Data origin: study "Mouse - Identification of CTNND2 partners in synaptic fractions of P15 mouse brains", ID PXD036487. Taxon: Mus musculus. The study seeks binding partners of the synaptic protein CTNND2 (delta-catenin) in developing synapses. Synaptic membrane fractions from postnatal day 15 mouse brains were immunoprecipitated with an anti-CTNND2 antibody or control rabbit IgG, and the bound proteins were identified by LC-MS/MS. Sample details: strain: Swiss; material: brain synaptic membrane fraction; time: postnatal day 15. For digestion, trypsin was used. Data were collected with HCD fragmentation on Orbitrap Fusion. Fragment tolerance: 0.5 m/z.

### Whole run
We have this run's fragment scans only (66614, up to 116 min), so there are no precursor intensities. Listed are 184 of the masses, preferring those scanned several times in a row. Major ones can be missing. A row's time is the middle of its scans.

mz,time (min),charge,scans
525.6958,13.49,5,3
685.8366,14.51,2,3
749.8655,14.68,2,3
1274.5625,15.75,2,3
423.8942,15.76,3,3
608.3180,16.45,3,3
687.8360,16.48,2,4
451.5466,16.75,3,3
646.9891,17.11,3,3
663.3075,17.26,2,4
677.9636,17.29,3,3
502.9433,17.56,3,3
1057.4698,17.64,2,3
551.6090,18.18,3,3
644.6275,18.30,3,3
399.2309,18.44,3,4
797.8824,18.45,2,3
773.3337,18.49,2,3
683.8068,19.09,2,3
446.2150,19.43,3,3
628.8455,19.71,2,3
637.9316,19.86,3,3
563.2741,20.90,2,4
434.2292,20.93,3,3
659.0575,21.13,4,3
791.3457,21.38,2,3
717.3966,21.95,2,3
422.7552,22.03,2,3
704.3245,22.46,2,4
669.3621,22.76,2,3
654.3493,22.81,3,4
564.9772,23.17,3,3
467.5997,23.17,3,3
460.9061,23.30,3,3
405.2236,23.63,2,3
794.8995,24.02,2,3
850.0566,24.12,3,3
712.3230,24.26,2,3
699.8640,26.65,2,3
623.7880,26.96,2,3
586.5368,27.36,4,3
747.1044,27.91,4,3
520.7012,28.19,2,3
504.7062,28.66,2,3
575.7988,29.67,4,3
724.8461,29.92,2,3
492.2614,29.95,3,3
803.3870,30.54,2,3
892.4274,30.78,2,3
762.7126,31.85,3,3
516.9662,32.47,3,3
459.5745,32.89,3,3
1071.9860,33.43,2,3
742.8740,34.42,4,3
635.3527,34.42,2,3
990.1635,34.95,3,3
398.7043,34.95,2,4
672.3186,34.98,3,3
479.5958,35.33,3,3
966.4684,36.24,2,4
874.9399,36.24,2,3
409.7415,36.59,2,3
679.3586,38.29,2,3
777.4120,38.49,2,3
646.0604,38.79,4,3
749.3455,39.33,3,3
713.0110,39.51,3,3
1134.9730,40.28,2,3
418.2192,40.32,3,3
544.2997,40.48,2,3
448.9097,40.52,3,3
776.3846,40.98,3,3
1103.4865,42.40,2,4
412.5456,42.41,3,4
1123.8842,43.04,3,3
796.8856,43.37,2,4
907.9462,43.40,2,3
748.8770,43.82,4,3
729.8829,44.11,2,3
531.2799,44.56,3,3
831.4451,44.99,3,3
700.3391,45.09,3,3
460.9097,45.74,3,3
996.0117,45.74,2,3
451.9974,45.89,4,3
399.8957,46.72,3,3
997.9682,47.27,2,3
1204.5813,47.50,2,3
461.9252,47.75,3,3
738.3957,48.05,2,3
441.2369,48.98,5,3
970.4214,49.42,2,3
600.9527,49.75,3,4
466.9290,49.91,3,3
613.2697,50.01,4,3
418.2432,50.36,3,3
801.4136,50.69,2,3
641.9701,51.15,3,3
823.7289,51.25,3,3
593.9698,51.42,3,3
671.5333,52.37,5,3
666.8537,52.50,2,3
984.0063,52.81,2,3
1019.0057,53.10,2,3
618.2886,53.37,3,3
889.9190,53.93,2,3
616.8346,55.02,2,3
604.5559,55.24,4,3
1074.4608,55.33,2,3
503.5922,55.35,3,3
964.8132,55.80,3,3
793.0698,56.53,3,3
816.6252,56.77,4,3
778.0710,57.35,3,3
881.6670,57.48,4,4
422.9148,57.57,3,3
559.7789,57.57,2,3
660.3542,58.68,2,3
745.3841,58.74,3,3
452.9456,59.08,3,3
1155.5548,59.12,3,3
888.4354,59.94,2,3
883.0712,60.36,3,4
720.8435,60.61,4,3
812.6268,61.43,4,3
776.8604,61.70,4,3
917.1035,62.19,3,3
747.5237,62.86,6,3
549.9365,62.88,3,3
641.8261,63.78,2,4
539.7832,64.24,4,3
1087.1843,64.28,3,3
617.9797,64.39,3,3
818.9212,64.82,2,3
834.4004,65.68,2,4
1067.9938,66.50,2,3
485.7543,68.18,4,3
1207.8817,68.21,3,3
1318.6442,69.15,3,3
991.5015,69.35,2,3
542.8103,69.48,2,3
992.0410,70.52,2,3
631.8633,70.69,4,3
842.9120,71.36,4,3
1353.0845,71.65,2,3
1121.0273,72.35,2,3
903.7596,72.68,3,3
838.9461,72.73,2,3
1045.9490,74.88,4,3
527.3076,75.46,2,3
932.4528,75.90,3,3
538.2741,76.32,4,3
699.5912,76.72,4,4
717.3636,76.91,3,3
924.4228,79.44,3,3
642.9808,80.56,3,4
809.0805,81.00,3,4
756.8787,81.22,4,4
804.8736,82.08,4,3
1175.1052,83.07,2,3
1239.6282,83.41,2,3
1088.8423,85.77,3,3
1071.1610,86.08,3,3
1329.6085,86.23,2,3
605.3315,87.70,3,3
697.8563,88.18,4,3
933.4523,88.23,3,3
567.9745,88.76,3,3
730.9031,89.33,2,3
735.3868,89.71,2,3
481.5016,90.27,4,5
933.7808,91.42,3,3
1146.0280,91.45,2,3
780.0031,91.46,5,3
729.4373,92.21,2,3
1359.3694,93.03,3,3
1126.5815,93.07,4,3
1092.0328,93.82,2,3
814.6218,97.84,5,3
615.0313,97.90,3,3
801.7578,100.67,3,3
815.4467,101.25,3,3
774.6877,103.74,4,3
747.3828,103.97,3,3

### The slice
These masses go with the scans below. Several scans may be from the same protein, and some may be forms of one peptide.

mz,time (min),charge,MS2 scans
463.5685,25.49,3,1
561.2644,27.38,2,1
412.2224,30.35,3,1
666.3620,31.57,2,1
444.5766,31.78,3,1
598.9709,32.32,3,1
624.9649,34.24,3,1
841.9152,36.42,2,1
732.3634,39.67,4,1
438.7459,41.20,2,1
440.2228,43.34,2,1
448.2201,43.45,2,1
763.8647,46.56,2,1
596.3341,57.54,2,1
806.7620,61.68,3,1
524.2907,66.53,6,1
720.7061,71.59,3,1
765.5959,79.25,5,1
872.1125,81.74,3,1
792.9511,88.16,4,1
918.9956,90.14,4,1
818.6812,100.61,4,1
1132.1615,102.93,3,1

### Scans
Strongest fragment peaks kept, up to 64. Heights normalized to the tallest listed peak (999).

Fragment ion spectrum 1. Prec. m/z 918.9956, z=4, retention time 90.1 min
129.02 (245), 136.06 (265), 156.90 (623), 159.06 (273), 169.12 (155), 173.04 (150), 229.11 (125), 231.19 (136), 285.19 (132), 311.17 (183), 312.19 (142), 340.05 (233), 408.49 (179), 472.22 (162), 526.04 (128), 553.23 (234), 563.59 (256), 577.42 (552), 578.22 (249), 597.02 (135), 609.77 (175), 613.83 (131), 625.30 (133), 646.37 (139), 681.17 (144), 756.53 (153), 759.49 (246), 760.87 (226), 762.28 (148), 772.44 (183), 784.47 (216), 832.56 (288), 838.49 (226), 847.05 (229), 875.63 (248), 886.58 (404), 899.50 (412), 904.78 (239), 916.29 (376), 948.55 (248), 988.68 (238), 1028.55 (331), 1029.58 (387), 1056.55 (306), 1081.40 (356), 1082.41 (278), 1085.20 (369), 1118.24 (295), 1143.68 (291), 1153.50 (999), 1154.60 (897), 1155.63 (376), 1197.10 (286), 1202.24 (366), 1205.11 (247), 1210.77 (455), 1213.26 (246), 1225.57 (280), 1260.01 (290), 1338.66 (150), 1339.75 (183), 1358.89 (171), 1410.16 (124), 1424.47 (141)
Sequences that fit:
1. IN(deam)VRDVSPFPVNPGSIVKDEALAVPAGNPLMTPQK picked at isotope +1	55%
2. INVRDVSPFPVNPGSIVKDEALAVPAGNPLMTPQK picked at isotope +2	25%
Marked peaks for the first candidate:
b2: 229.11
b3-NH3: 311.17
y11²⁺: 577.42
b9: 1029.58
y10: 1056.55
y11: 1153.50
y11+i: 1154.60
b23²⁺: 1210.77
b11: 1225.57
b24²⁺: 1260.01
b12: 1339.75

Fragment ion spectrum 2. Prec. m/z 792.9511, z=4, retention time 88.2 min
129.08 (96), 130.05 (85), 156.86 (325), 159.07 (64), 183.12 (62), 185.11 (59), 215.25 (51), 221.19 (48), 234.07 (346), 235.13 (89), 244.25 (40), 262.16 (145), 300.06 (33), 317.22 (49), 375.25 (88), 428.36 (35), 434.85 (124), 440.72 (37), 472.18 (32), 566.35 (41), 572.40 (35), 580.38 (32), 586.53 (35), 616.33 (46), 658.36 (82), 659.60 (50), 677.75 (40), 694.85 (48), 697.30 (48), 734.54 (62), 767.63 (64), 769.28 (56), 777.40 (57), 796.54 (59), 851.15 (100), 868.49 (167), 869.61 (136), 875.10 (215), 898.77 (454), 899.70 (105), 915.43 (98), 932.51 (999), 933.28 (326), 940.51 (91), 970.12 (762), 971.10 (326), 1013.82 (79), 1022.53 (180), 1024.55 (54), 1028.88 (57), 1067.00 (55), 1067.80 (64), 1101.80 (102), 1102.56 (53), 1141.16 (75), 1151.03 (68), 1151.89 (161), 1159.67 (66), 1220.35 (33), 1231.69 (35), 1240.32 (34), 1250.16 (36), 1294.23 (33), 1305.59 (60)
Sequences that fit:
1. NFLTAAIRPHGIFGPRDPQLVPILIDAAR	99%
Marked peaks:
y3²⁺: 159.07
a2: 234.07
b2-H2O: 244.25
b2: 262.16
y3: 317.22
b3: 375.25
y8²⁺: 434.85
y6: 658.36
y23³⁺: 851.15
y8: 868.49
b16²⁺ or y24³⁺: 875.10
y25³⁺: 898.77
b17²⁺ or y26³⁺: 932.51
y27³⁺: 970.12
y19²⁺: 1024.55
b20²⁺: 1101.80

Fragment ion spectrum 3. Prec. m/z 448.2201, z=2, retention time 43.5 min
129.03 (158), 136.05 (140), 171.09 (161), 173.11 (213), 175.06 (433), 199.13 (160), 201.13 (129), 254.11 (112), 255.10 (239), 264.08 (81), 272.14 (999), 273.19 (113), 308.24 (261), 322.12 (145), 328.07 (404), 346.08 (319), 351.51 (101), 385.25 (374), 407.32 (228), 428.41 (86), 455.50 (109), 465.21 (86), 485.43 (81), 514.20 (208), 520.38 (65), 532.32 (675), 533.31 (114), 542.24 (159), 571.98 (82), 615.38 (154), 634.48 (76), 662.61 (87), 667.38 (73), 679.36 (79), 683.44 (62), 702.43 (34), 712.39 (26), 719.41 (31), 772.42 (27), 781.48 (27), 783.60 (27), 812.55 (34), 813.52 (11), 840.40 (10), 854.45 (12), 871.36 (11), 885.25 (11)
Sequences that fit:
1. ESM(ox)FLPR	99%
Marked peaks:
y1: 175.06
b2-H2O: 199.13
y2-H2O: 254.11
y2-NH3: 255.10
y2: 272.14
b3-H2O: 346.08
y3: 385.25
y4: 532.32
y4+i: 533.31
y5: 679.36

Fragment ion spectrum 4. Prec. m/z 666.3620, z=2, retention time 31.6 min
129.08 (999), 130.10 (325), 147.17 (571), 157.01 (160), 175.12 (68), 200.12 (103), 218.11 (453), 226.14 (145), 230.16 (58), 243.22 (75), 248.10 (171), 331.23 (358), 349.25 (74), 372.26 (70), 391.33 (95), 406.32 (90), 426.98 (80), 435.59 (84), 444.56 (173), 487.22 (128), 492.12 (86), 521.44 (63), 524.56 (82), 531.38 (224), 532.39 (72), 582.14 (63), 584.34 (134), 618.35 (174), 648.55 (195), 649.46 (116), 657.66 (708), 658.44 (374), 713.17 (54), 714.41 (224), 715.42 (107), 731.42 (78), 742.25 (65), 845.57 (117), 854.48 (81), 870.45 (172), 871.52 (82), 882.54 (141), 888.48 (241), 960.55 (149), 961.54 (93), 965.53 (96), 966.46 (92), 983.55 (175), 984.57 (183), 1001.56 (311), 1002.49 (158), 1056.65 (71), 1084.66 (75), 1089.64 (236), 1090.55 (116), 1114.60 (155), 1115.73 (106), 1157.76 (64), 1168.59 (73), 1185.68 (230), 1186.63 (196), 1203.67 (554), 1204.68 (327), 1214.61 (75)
Sequences that fit:
1. KNEDNSLSILAK	98%
Marked peaks:
y1-H2O: 129.08
y1: 147.17
y2-H2O: 200.12
y2: 218.11
b2-NH3: 226.14
b2: 243.22
y3: 331.23
b3: 372.26
b4: 487.22
y5: 531.38
y5+i: 532.39
b5-NH3: 584.34
p-H2O²⁺: 657.66
y7: 731.42
y8: 845.57
b8-H2O: 870.45
b8-H2O+i: 871.52
b8: 888.48
y9: 960.55
y9+i: 961.54
b9-H2O: 983.55
b9-NH3: 984.57
b9: 1001.56
b9+i: 1002.49
y10: 1089.64
y10+i: 1090.55
b10: 1114.60
b10+i: 1115.73
a11: 1157.76
b11-NH3: 1168.59
b11: 1185.68
y11: 1203.67
y11+i: 1204.68

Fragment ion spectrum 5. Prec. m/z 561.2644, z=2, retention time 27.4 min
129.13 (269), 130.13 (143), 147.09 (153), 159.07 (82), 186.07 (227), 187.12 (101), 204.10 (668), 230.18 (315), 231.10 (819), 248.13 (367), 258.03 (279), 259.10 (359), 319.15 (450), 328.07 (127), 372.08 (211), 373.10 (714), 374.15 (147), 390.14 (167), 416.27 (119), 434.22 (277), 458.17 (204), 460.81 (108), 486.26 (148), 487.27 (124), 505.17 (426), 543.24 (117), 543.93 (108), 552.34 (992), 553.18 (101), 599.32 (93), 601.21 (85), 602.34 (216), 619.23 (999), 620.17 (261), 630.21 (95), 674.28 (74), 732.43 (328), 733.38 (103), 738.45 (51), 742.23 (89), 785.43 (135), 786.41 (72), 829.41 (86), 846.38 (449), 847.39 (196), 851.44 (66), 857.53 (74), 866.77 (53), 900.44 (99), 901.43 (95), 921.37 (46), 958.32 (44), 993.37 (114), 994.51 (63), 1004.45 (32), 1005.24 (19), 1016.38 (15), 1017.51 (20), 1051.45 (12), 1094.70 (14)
Sequences that fit:
1. QFNINADDGK	99%
Marked peaks:
y1-H2O: 129.13
y1: 147.09
y2-H2O: 186.07
y2: 204.10
a2: 248.13
b2-H2O: 258.03
b2-NH3: 259.10
y3: 319.15
b3-H2O: 372.08
b3-NH3: 373.10
b3-NH3+i: 374.15
b3: 390.14
y4: 434.22
b4-NH3: 486.26
y5: 505.17
p-H2O²⁺: 552.34
b5-H2O: 599.32
y6-H2O: 601.21
y6: 619.23
y6+i: 620.17
y7: 732.43
y7+i: 733.38
b7-H2O: 785.43
y8-NH3: 829.41
y8: 846.38
y8+i: 847.39
b8-H2O: 900.44
b9-NH3: 958.32
y9: 993.37
y9+i: 994.51

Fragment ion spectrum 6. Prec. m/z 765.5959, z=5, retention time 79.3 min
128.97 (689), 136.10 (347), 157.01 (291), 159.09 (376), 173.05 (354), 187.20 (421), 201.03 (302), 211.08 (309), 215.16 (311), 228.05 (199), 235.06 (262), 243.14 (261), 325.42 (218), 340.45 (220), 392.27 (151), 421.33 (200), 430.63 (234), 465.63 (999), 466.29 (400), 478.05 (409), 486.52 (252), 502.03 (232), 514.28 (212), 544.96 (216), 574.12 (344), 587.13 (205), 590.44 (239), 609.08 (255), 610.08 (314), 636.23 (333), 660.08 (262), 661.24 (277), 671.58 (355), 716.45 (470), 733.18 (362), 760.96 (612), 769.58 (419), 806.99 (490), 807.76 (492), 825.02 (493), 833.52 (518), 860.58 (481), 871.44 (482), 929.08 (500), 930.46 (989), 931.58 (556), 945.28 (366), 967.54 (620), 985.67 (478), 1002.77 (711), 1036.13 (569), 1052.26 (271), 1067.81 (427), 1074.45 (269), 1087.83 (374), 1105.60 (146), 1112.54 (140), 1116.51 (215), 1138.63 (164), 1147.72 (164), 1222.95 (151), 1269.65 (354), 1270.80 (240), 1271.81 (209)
Sequences that fit:
1. LDREEKAEYTLTAQAVDFETNKPLEPPSEFIIK picked at isotope +2	99%
Marked peaks:
Imm-Y: 136.10
y3²⁺: 187.20
a2: 201.03
y2-NH3: 243.14
y5²⁺: 325.42
b8²⁺: 486.52
b4: 514.28
y10²⁺: 587.13
b13²⁺: 760.96
y14²⁺: 806.99
b14²⁺: 825.02
y7: 833.52
b15²⁺: 860.58
y8: 930.46
y8+i: 931.58
y16²⁺: 945.28
b17²⁺: 967.54
y17²⁺: 1002.77
y18²⁺: 1052.26
y19²⁺: 1087.83
b19²⁺: 1105.60
b9-H2O: 1116.51
y11: 1269.65
y11+i: 1270.80

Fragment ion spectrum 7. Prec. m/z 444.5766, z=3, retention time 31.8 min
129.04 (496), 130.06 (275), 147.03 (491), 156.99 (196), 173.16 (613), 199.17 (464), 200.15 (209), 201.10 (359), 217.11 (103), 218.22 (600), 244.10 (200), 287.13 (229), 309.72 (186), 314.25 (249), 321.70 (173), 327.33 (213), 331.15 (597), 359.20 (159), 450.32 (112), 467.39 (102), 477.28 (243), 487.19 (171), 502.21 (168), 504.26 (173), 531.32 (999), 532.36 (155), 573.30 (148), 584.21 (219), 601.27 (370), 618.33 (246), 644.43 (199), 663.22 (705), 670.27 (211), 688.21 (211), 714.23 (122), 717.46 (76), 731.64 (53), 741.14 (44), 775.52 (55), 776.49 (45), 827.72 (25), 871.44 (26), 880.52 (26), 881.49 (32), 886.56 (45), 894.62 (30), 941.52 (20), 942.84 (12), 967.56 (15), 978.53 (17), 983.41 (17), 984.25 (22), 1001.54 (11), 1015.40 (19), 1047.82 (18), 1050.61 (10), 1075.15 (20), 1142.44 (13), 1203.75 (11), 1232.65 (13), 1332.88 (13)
Same neutral mass as scan 4, in a different charge state and at about the same time. Shared peaks include scan 4's b4, b9, y1, y2, y3, y5 and y7.
Sequences that fit:
1. KNEDNSLSILAK	99%
Marked peaks:
y1-H2O: 129.04
y1: 147.03
y2-NH3: 201.10
y2: 218.22
b4²⁺: 244.10
y3: 331.15
b4: 487.19
y5: 531.32
y5+i: 532.36
a5: 573.30
b5-NH3 or b11-H2O²⁺: 584.21
b5: 601.27
y6: 644.43
b6-H2O: 670.27
b6: 688.21
y7: 731.64
b8-NH3: 871.44
b9: 1001.54

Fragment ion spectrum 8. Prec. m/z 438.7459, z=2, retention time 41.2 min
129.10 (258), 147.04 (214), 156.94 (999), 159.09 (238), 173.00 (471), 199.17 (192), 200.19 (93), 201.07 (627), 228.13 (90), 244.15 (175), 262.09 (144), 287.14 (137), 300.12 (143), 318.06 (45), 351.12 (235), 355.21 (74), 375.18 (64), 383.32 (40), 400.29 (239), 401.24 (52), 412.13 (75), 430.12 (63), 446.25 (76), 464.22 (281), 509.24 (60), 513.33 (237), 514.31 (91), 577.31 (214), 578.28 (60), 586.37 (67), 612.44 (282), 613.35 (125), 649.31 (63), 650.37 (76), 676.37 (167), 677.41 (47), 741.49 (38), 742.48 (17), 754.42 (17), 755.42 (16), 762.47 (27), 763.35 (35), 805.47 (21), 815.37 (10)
Sequences that fit:
1. AEVLLGM(ox)K	99%
Marked peaks:
y1-H2O: 129.10
y1: 147.04
a2: 173.00
b2: 201.07
b3: 300.12
y3: 351.12
y4-H2O: 446.25
y4: 464.22
b5-NH3: 509.24
y5: 577.31
y5+i: 578.28
y6: 676.37
y6+i: 677.41
y7: 805.47

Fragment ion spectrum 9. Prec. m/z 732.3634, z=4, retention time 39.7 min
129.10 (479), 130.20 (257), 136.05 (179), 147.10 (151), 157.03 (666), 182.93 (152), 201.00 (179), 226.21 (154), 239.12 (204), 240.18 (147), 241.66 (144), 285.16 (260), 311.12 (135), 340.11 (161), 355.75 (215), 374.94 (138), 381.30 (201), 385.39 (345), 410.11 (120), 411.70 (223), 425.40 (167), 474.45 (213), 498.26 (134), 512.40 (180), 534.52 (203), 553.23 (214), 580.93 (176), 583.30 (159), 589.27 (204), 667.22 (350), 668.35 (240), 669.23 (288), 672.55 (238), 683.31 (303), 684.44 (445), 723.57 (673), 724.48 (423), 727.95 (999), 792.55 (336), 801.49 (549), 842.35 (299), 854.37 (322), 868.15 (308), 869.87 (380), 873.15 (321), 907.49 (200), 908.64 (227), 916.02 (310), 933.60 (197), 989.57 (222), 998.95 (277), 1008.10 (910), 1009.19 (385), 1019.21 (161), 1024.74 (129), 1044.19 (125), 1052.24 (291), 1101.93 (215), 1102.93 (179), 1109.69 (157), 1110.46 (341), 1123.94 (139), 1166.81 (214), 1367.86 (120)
Sequences that fit:
1. QKQPLETSPSQTPHTWEEAGLRYDK	99%
Marked peaks:
b2²⁺ or y1-H2O: 129.10
Imm-Y: 136.05
y1: 147.10
b2-H2O: 239.12
b4²⁺: 241.66
b3: 385.39
y7²⁺: 411.70
y3: 425.40
y17³⁺: 672.55
y11²⁺: 684.44
p-H2O⁴⁺: 727.95
y13²⁺: 801.49
y15²⁺: 916.02
y8-H2O or y24³⁺: 933.60
y17²⁺: 1008.10
b18-H2O²⁺: 1044.19
y19²⁺: 1101.93
y20²⁺: 1166.81
y11: 1367.86

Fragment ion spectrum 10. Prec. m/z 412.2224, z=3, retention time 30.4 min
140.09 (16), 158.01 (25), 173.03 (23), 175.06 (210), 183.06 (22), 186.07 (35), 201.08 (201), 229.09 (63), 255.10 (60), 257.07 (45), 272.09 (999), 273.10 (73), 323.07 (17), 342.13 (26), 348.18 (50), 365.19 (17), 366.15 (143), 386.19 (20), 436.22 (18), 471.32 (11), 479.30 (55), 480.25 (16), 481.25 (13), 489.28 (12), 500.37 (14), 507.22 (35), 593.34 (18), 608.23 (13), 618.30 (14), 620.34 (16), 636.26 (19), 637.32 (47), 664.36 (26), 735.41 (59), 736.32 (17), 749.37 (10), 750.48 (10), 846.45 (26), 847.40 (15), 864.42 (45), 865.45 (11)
Sequences that fit:
1. VEAANIHIDPR	99%
Marked peaks:
y1-NH3: 158.01
y1: 175.06
b4²⁺: 186.07
a2: 201.08
b2: 229.09
y2-NH3: 255.10
y2 or a3: 272.09
y5: 637.32
b7: 735.41
b7+i: 736.32
y7-H2O: 846.45
y7-H2O+i: 847.40
y7: 864.42
y7+i: 865.45

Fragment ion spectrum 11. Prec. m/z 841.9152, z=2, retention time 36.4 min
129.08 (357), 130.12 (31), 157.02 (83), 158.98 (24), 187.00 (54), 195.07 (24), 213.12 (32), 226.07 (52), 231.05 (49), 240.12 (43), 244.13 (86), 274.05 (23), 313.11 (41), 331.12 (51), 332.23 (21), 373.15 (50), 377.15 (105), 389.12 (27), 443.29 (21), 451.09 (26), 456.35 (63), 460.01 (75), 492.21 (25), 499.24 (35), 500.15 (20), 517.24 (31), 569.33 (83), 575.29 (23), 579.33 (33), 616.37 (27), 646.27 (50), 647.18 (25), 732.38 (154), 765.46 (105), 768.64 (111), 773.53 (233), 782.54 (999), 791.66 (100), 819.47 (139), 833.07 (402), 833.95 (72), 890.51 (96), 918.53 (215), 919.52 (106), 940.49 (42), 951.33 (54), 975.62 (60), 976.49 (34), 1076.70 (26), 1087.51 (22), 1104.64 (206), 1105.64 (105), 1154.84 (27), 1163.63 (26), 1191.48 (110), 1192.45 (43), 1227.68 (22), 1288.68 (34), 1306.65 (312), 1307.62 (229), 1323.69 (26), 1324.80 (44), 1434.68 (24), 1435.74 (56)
Sequences that fit:
1. RLGELYSVGESDKET	99%
Marked peaks:
a1: 129.08
y2-H2O: 231.05
y3: 377.15
b4: 456.35
y4: 492.21
b5: 569.33
y5: 579.33
b6: 732.38
y7: 765.46
b14-H2O²⁺: 773.53
b14²⁺: 782.54
b7: 819.47
p-H2O²⁺: 833.07
a8: 890.51
b8: 918.53
b8+i: 919.52
y9: 951.33
b9: 975.62
b9+i: 976.49
a10: 1076.70
b10-NH3: 1087.51
b10: 1104.64
b10+i: 1105.64
a11: 1163.63
b11: 1191.48
b11+i: 1192.45
y11: 1227.68
b12-H2O: 1288.68
b12: 1306.65
b12+i: 1307.62
b13: 1434.68

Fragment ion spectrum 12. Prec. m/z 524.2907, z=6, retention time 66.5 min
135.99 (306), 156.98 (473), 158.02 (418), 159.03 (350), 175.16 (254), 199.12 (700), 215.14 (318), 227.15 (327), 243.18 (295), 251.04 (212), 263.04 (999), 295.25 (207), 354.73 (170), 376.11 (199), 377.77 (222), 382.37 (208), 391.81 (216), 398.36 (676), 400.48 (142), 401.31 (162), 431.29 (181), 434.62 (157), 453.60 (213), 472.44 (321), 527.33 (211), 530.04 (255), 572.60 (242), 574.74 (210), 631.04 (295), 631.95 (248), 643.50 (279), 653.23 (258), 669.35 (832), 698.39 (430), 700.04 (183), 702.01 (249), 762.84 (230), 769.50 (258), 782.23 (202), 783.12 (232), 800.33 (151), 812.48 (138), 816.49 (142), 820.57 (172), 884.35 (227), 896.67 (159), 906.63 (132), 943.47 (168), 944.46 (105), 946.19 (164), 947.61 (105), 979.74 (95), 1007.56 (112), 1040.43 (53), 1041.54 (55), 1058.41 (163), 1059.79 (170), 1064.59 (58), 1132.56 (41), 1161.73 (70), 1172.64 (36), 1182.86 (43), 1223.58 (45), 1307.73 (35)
Sequences that fit:
1. ASRPEQLLELLGSDHSLHHNHAALILIR	90%
Marked peaks:
y1: 175.16
b7²⁺: 391.81
y3: 401.31
y17³⁺: 631.04
b6: 669.35
y6: 698.39
y7: 769.50
y14²⁺: 816.49
y8: 906.63
y17²⁺: 946.19
b9-NH3: 1007.56
b12: 1307.73

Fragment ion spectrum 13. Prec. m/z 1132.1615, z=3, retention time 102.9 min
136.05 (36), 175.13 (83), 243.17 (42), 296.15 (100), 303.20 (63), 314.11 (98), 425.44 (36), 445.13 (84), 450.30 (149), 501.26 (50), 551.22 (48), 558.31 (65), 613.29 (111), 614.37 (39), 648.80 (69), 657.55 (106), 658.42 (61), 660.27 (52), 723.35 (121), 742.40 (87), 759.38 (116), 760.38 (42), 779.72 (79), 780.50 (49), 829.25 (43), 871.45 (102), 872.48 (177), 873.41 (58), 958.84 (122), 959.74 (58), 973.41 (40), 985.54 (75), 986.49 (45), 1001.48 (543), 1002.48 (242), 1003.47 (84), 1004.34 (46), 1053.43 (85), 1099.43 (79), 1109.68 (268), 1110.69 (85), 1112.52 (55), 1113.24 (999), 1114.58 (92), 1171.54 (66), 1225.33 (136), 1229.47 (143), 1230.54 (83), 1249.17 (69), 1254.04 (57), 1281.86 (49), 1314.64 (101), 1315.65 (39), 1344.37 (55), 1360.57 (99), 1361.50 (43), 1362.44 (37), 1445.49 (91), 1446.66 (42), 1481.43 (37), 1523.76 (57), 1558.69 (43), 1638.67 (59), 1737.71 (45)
Sequences that fit:
1. RGCECIVLEPS(-h2o)EM(ox)IVVDYMDENEEYFQR	40%
2. RGCECIVLEPSE(-h2o)M(ox)IVVDYMDENEEYFQR	35%
3. RGCECIVLEP(ox)S(-h2o)EMIVVDYMDENEEYFQR	15%
Marked peaks for the first candidate:
Imm-Y: 136.05
y1: 175.13
y2: 303.20
y3: 450.30
y4: 613.29
y4+i: 614.37
b13²⁺: 723.35
y5: 742.40
y6: 871.45
y17²⁺: 1113.24
y8: 1114.58
y9: 1229.47
y9+i: 1230.54
y10: 1360.57
y10+i: 1361.50
b13: 1445.49
b13+i: 1446.66
y11: 1523.76
b14: 1558.69
y12: 1638.67
y13: 1737.71

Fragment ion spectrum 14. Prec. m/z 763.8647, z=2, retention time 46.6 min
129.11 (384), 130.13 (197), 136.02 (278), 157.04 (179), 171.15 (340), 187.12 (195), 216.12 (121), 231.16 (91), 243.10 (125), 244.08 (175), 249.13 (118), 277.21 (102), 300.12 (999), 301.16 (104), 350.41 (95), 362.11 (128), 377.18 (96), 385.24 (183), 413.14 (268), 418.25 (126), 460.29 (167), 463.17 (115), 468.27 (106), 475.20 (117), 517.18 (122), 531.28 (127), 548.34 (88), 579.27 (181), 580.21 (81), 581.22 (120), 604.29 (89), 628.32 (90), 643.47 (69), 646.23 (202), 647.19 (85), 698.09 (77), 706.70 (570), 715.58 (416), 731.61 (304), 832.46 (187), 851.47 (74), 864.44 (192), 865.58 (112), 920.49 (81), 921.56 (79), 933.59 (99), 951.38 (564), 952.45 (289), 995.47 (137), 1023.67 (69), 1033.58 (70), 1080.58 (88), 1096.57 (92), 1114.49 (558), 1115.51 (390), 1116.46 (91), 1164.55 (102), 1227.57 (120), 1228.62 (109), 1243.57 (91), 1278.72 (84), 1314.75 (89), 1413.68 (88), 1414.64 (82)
Compared with scan 11, the neutral mass is about 156.10 Da lighter. Recurring here: scan 11's y3, y5, y9 and y11. Moved by the same mass: that scan's b4 to 300.12 (b3 here), b5 to 413.14 (b4 here), b13 to 1278.72 (b12 here).
Sequences that fit:
1. LGELYSVGESDKET	99%
Marked peaks:
Imm-Y: 136.02
b2: 171.15
y2-H2O: 231.16
y2: 249.13
b3: 300.12
y3: 377.18
a4: 385.24
b4: 413.14
y4-NH3: 475.20
a5: 548.34
y5: 579.27
y5+i: 580.21
y8: 864.44
y8+i: 865.58
a9: 920.49
y9: 951.38
y9+i: 952.45
y10: 1114.49
y10+i: 1115.51
y11: 1227.57
y11+i: 1228.62
b12: 1278.72
y13: 1413.68
y13+i: 1414.64

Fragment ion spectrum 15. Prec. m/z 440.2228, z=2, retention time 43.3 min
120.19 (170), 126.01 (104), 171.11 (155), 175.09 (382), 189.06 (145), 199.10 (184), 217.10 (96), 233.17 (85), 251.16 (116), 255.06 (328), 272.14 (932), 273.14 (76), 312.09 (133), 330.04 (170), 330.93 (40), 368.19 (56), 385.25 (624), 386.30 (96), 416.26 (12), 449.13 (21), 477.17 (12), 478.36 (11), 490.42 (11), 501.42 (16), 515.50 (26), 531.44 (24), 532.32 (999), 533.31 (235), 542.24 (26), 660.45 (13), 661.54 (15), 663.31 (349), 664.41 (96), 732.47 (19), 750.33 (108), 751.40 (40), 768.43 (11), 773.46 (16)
Relative to scan 3, this peptide measures about 15.99 Da lighter. Shared peaks include that scan's y1, y2, y3 and y4. Moved by the same mass: scan 3's y5 to 663.31.
Sequences that fit:
1. ESMFLPR	99%
Marked peaks:
Imm-F: 120.19
y1: 175.09
a2: 189.06
b2-H2O: 199.10
b2: 217.10
y2: 272.14
b3-H2O: 330.04
y3-NH3: 368.19
y3: 385.25
y3+i: 386.30
b4-H2O: 477.17
y4: 532.32
y4+i: 533.31
y5: 663.31
y5+i: 664.41
y6: 750.33
y6+i: 751.40

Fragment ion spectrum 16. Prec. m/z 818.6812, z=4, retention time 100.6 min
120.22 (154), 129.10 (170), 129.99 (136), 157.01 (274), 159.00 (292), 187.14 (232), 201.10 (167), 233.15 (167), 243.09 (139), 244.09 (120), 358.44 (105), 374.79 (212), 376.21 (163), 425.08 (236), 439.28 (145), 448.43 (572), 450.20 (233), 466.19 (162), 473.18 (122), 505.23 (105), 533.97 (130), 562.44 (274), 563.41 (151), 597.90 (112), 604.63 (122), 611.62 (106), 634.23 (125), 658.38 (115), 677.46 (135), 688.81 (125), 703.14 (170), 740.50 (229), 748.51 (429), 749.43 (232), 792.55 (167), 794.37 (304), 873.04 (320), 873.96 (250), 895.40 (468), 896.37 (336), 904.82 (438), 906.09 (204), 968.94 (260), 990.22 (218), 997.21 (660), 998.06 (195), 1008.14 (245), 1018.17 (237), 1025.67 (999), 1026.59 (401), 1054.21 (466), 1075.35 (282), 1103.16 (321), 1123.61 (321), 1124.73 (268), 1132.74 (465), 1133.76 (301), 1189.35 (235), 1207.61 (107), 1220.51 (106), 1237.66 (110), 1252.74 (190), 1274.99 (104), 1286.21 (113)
Sequences that fit:
1. LHGGTPANFLDVGGGATVQQVTEAFKLITSDK	90%
Marked peaks:
Imm-F: 120.22
y1-H2O: 129.10
b2-H2O: 233.15
b8²⁺: 374.79
b9²⁺: 448.43
y4: 450.20
b5: 466.19
b11²⁺: 562.44
b7: 634.23
y6-H2O: 658.38
y13²⁺: 740.50
b8: 748.51
b8+i: 749.43
b9: 895.40
b9+i: 896.37
y16²⁺: 904.82
y18²⁺: 968.94
y19²⁺: 997.21
y30³⁺: 1008.14
y20²⁺: 1025.67
y21²⁺: 1075.35
b11: 1123.61
b11+i: 1124.73
y22²⁺: 1132.74
y23²⁺: 1189.35
y11: 1252.74

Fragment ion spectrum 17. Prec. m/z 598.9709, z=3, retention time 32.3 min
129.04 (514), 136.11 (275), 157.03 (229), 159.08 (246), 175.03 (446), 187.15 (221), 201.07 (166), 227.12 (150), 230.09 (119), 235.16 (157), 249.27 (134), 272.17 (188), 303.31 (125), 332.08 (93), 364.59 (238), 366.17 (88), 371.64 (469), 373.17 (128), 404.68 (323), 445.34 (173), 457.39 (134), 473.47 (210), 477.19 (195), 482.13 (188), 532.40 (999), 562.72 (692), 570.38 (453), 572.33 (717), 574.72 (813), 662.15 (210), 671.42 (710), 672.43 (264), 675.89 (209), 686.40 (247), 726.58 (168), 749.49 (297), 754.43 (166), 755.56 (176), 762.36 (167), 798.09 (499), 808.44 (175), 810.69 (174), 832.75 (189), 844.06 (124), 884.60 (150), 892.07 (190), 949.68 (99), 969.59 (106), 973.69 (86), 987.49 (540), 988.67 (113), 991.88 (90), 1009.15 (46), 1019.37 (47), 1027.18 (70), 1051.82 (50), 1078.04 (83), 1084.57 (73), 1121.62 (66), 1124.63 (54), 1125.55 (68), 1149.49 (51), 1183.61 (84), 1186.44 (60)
Sequences that fit:
1. SRSNPGSWDHVVGQIR	99%
Marked peaks:
Imm-W: 159.08
y1: 175.03
b2-NH3: 227.12
y7²⁺: 404.68
b4: 445.34
y4: 473.47
b10²⁺: 562.72
y15³⁺: 570.38
y5: 572.33
b12²⁺: 662.15
y6: 671.42
y6+i: 672.43
y12²⁺: 675.89
b7: 686.40
b14²⁺: 754.43
y7: 808.44
b9: 987.49
b9+i: 988.67
b10: 1124.63

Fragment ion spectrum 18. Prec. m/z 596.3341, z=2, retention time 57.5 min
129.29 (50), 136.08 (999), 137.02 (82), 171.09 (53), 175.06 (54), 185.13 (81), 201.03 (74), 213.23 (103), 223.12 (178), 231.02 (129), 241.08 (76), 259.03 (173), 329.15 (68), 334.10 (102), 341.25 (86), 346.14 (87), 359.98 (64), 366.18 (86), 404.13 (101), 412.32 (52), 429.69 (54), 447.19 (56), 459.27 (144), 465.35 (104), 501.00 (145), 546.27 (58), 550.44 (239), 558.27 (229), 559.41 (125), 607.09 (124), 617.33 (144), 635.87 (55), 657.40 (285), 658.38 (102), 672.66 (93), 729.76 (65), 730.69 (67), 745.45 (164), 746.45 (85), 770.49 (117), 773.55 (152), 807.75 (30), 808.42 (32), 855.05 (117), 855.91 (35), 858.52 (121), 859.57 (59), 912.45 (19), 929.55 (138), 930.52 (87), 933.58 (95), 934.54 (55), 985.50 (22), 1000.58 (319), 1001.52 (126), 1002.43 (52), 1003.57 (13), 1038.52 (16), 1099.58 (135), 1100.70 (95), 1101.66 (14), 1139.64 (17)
Sequences that fit:
1. EEYLVVIQAK	99%
Marked peaks:
Imm-Y: 136.08
y2-NH3: 201.03
a2: 231.02
b2-H2O: 241.08
b2: 259.03
y3: 346.14
b3-H2O: 404.13
y4: 459.27
y5: 558.27
y6: 657.40
y6+i: 658.38
y7: 770.49
y8: 933.58
y8+i: 934.54

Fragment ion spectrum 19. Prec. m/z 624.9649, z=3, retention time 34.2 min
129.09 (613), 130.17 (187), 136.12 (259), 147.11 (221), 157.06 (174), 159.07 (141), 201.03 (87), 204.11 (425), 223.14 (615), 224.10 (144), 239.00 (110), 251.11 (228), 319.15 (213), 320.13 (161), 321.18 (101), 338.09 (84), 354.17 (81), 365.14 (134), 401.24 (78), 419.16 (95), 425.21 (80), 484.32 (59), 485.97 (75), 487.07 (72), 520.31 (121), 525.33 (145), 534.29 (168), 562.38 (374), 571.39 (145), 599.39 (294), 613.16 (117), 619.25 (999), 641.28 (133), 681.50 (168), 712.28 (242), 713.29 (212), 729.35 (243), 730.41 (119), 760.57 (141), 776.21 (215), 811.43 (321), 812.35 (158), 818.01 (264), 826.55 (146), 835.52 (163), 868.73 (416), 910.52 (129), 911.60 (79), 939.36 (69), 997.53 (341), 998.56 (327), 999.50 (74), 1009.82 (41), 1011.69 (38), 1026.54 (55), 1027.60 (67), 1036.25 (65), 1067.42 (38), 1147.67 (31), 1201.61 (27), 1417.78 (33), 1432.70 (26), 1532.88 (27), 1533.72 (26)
Against scan 5, this peptide measures about 751.36 Da heavier. Recurring here: that scan's y1, y2, y3 and y6.
Sequences that fit:
1. HTDLERQFNINADDGK	99%
Marked peaks:
y1-H2O: 129.09
y1: 147.11
y2: 204.11
b2: 239.00
y3: 319.15
b3: 354.17
b10³⁺: 419.16
b9-H2O²⁺: 562.38
b9²⁺: 571.39
y6: 619.25
y13²⁺: 760.57
y14²⁺: 818.01
b14-H2O²⁺: 826.55
b14²⁺: 835.52
y15²⁺: 868.73
b8: 1027.60

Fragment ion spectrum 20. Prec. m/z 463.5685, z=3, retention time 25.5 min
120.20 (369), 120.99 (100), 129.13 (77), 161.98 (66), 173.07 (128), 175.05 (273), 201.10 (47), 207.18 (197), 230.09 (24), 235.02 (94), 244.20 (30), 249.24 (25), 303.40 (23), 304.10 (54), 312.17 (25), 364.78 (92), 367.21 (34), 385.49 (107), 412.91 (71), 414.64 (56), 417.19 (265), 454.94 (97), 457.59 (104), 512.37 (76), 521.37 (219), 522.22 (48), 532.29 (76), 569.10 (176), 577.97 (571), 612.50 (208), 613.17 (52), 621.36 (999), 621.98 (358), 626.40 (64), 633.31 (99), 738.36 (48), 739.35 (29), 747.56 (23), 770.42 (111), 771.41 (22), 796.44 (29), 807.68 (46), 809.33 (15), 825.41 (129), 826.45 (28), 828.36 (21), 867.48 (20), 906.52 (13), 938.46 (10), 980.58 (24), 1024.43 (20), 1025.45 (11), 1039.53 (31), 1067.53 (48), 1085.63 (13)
Sequences that fit:
1. FSIDRHTDLER	99%
Marked peaks:
Imm-F: 120.20
y1: 175.05
a2: 207.18
b2: 235.02
y2: 304.10
y6²⁺ or y9³⁺: 385.49
y3: 417.19
y7-H2O²⁺: 454.94
p-H2O³⁺: 457.59
y8-H2O²⁺: 512.37
y8²⁺: 521.37
y4: 532.29
y9²⁺: 577.97
y10-H2O²⁺: 612.50
y10²⁺: 621.36
y5: 633.31
b6-H2O: 738.36
y6: 770.42
y6+i: 771.41
b9-H2O: 1067.53
b9: 1085.63

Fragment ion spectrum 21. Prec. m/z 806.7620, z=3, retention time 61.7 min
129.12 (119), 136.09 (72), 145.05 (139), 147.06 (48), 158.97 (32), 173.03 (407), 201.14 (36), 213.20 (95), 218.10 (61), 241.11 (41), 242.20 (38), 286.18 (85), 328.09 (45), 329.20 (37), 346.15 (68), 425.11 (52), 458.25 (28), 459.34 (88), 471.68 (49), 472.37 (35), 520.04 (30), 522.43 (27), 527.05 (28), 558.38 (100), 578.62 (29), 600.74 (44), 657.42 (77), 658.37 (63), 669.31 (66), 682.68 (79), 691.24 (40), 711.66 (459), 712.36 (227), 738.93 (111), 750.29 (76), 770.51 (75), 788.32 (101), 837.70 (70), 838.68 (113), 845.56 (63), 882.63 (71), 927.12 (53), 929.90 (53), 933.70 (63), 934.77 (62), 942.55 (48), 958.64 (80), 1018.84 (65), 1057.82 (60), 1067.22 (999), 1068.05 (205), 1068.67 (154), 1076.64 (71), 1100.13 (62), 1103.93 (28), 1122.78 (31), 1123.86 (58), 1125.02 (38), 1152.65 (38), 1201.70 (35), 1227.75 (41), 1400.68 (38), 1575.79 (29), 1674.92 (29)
Compared with scan 18, this peptide measures about 1226.61 Da heavier. Recurring here: that scan's y3, y4, y5, y6, y7 and y8.
Sequences that fit:
1. TALPNMDREAKEEYLVVIQAK	99%
Marked peaks:
y1-H2O: 129.12
Imm-Y: 136.09
a2: 145.05
y1: 147.06
b2: 173.03
y2-NH3: 201.14
y2: 218.10
b3: 286.18
y3: 346.15
y4: 459.34
y5: 558.38
y6: 657.42
y18³⁺: 711.66
y7: 770.51
y14²⁺: 838.68
y8: 933.70
y18²⁺: 1067.22
y19²⁺: 1123.86
b11: 1227.75

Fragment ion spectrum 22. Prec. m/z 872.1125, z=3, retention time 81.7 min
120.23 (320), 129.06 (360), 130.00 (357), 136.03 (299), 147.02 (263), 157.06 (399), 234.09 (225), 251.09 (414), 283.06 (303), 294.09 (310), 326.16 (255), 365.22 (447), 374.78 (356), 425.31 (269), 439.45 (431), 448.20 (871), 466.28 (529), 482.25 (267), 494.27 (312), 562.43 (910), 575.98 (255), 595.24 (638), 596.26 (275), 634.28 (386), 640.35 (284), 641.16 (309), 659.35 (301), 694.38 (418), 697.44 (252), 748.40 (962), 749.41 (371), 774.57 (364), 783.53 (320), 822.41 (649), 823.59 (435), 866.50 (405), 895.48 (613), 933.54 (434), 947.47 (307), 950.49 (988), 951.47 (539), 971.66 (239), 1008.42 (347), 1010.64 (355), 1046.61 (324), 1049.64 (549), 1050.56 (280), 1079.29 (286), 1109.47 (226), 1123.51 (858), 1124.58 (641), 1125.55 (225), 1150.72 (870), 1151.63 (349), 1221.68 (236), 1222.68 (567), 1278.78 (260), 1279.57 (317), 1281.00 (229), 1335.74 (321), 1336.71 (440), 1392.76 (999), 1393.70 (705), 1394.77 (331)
Relative to scan 16, the neutral mass is about 657.38 Da lighter. The peaks in common include that scan's b5, b7, b8, b8²⁺, b9, b11 and b11²⁺. Shifted by that mass, divided by the ion's charge: that scan's y11 to 595.24 (y5 here), y16²⁺ to 575.98 (y10²⁺ here).
Sequences that fit:
1. LHGGTPANFLDVGGGATVQQVTEAFK	99%
Marked peaks:
Imm-F: 120.23
y1: 147.02
b5²⁺ or b2-NH3: 234.09
b2: 251.09
y2: 294.09
y3 or b4: 365.22
b8²⁺: 374.78
b9²⁺ or b5-H2O: 448.20
b5: 466.28
y4: 494.27
b11²⁺: 562.43
y10²⁺: 575.98
y5: 595.24
y5+i: 596.26
b7: 634.28
b13²⁺: 640.35
y6: 694.38
b8: 748.40
b8+i: 749.41
b17²⁺: 783.53
y7: 822.41
y7+i: 823.59
p-H2O³⁺: 866.50
b9: 895.48
y8: 950.49
y8+i: 951.47
b10: 1008.42
b21²⁺: 1010.64
y9: 1049.64
y9+i: 1050.56
b11: 1123.51
b11+i: 1124.58
y10: 1150.72
y10+i: 1151.63
y11: 1221.68
b12: 1222.68
y12: 1278.78
b13: 1279.57
y13: 1335.74
b14: 1336.71
y14: 1392.76

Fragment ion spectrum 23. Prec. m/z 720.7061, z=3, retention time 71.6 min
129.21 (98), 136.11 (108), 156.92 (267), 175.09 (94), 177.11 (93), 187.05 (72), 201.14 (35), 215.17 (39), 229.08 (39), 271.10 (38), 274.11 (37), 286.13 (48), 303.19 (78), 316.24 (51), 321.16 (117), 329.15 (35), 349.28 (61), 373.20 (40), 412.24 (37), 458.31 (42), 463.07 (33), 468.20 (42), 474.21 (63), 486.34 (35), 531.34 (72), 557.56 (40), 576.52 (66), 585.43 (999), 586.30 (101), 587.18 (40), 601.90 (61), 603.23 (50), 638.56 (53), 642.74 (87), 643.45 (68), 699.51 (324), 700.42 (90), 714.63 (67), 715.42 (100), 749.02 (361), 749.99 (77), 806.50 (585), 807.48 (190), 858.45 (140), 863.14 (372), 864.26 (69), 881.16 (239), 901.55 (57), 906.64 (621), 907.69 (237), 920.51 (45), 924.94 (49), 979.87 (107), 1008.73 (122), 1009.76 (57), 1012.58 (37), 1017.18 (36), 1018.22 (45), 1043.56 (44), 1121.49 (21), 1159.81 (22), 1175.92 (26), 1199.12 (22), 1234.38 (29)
Sequences that fit:
1. GSGFSLDVIDGPISQRENLR	99%
Marked peaks:
y1: 175.09
a4: 321.16
b4: 349.28
y10²⁺: 585.43
y11²⁺: 642.74
y12²⁺: 699.51
y13²⁺: 749.02
y14²⁺: 806.50
b9-H2O: 858.45
y15²⁺: 863.14
y16²⁺: 906.64
y17²⁺: 979.87
y18²⁺: 1008.73

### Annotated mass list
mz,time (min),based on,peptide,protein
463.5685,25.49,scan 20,FSIDRHTDLER,Cdh8
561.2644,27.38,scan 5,QFNINADDGK,Cdh8
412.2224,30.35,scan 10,VEAANIHIDPR,Cdh8
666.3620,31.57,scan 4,KNEDNSLSILAK,Cdh8
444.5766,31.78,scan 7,KNEDNSLSILAK,Cdh8
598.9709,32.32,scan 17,SRSNPGSWDHVVGQIR,Syt7
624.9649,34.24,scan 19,HTDLERQFNINADDGK,Cdh8
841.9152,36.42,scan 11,RLGELYSVGESDKET,Cdh8
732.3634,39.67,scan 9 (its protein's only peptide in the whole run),QKQPLETSPSQTPHTWEEAGLRYDK,Mrm3 (rests on one peptide)
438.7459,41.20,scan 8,AEVLLGM(ox)K,Thsd7a
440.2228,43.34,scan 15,ESMFLPR,Rapgef2
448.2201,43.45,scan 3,ESM(ox)FLPR,Rapgef2
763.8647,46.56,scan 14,LGELYSVGESDKET,Cdh8
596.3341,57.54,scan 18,EEYLVVIQAK,Cdh8
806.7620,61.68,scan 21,TALPNMDREAKEEYLVVIQAK,Cdh8
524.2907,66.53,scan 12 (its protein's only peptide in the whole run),ASRPEQLLELLGSDHSLHHNHAALILIR,Tbrg4 (rests on one peptide)
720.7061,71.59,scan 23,GSGFSLDVIDGPISQRENLR,Sipa1l1
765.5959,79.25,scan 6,LDREEKAEYTLTAQAVDFETNKPLEPPSEFIIK picked at isotope +2,Cdh8
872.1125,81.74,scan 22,LHGGTPANFLDVGGGATVQQVTEAFK,Sucla2
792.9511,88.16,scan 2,NFLTAAIRPHGIFGPRDPQLVPILIDAAR,Nsdhl
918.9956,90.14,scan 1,IN(deam)VRDVSPFPVNPGSIVKDEALAVPAGNPLMTPQK picked at isotope +1 (uncertain),"Dock9, if the peptide is right"
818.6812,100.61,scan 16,LHGGTPANFLDVGGGATVQQVTEAFKLITSDK,Sucla2
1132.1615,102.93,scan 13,RGCECIVLEPS(-h2o)EM(ox)IVVDYMDENEEYFQR (site uncertain),Rapgef2

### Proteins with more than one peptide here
- Scans 3, 13 and 15: 2 peptides of Rap guanine nucleotide exchange factor 2 (Rapgef2, A0A0A6YWG7). These scans cover residues 73-79 and 92-119 of its 1644 residues.
- Scans 4, 5, 6, 7, 10, 11, 14, 18, 19, 20 and 21: 10 peptides of Cadherin-8 (Cdh8, P97291). These scans cover residues 124-156, 227-247, 355-365, 427-447, 549-560 and 785-799 of its 799 residues.
- Scans 16 and 22: 2 peptides of Succinate--CoA ligase [ADP-forming] subunit beta, mitochondrial (Sucla2, Q9Z2I9). These scans cover residues 337-368 of its 463 residues.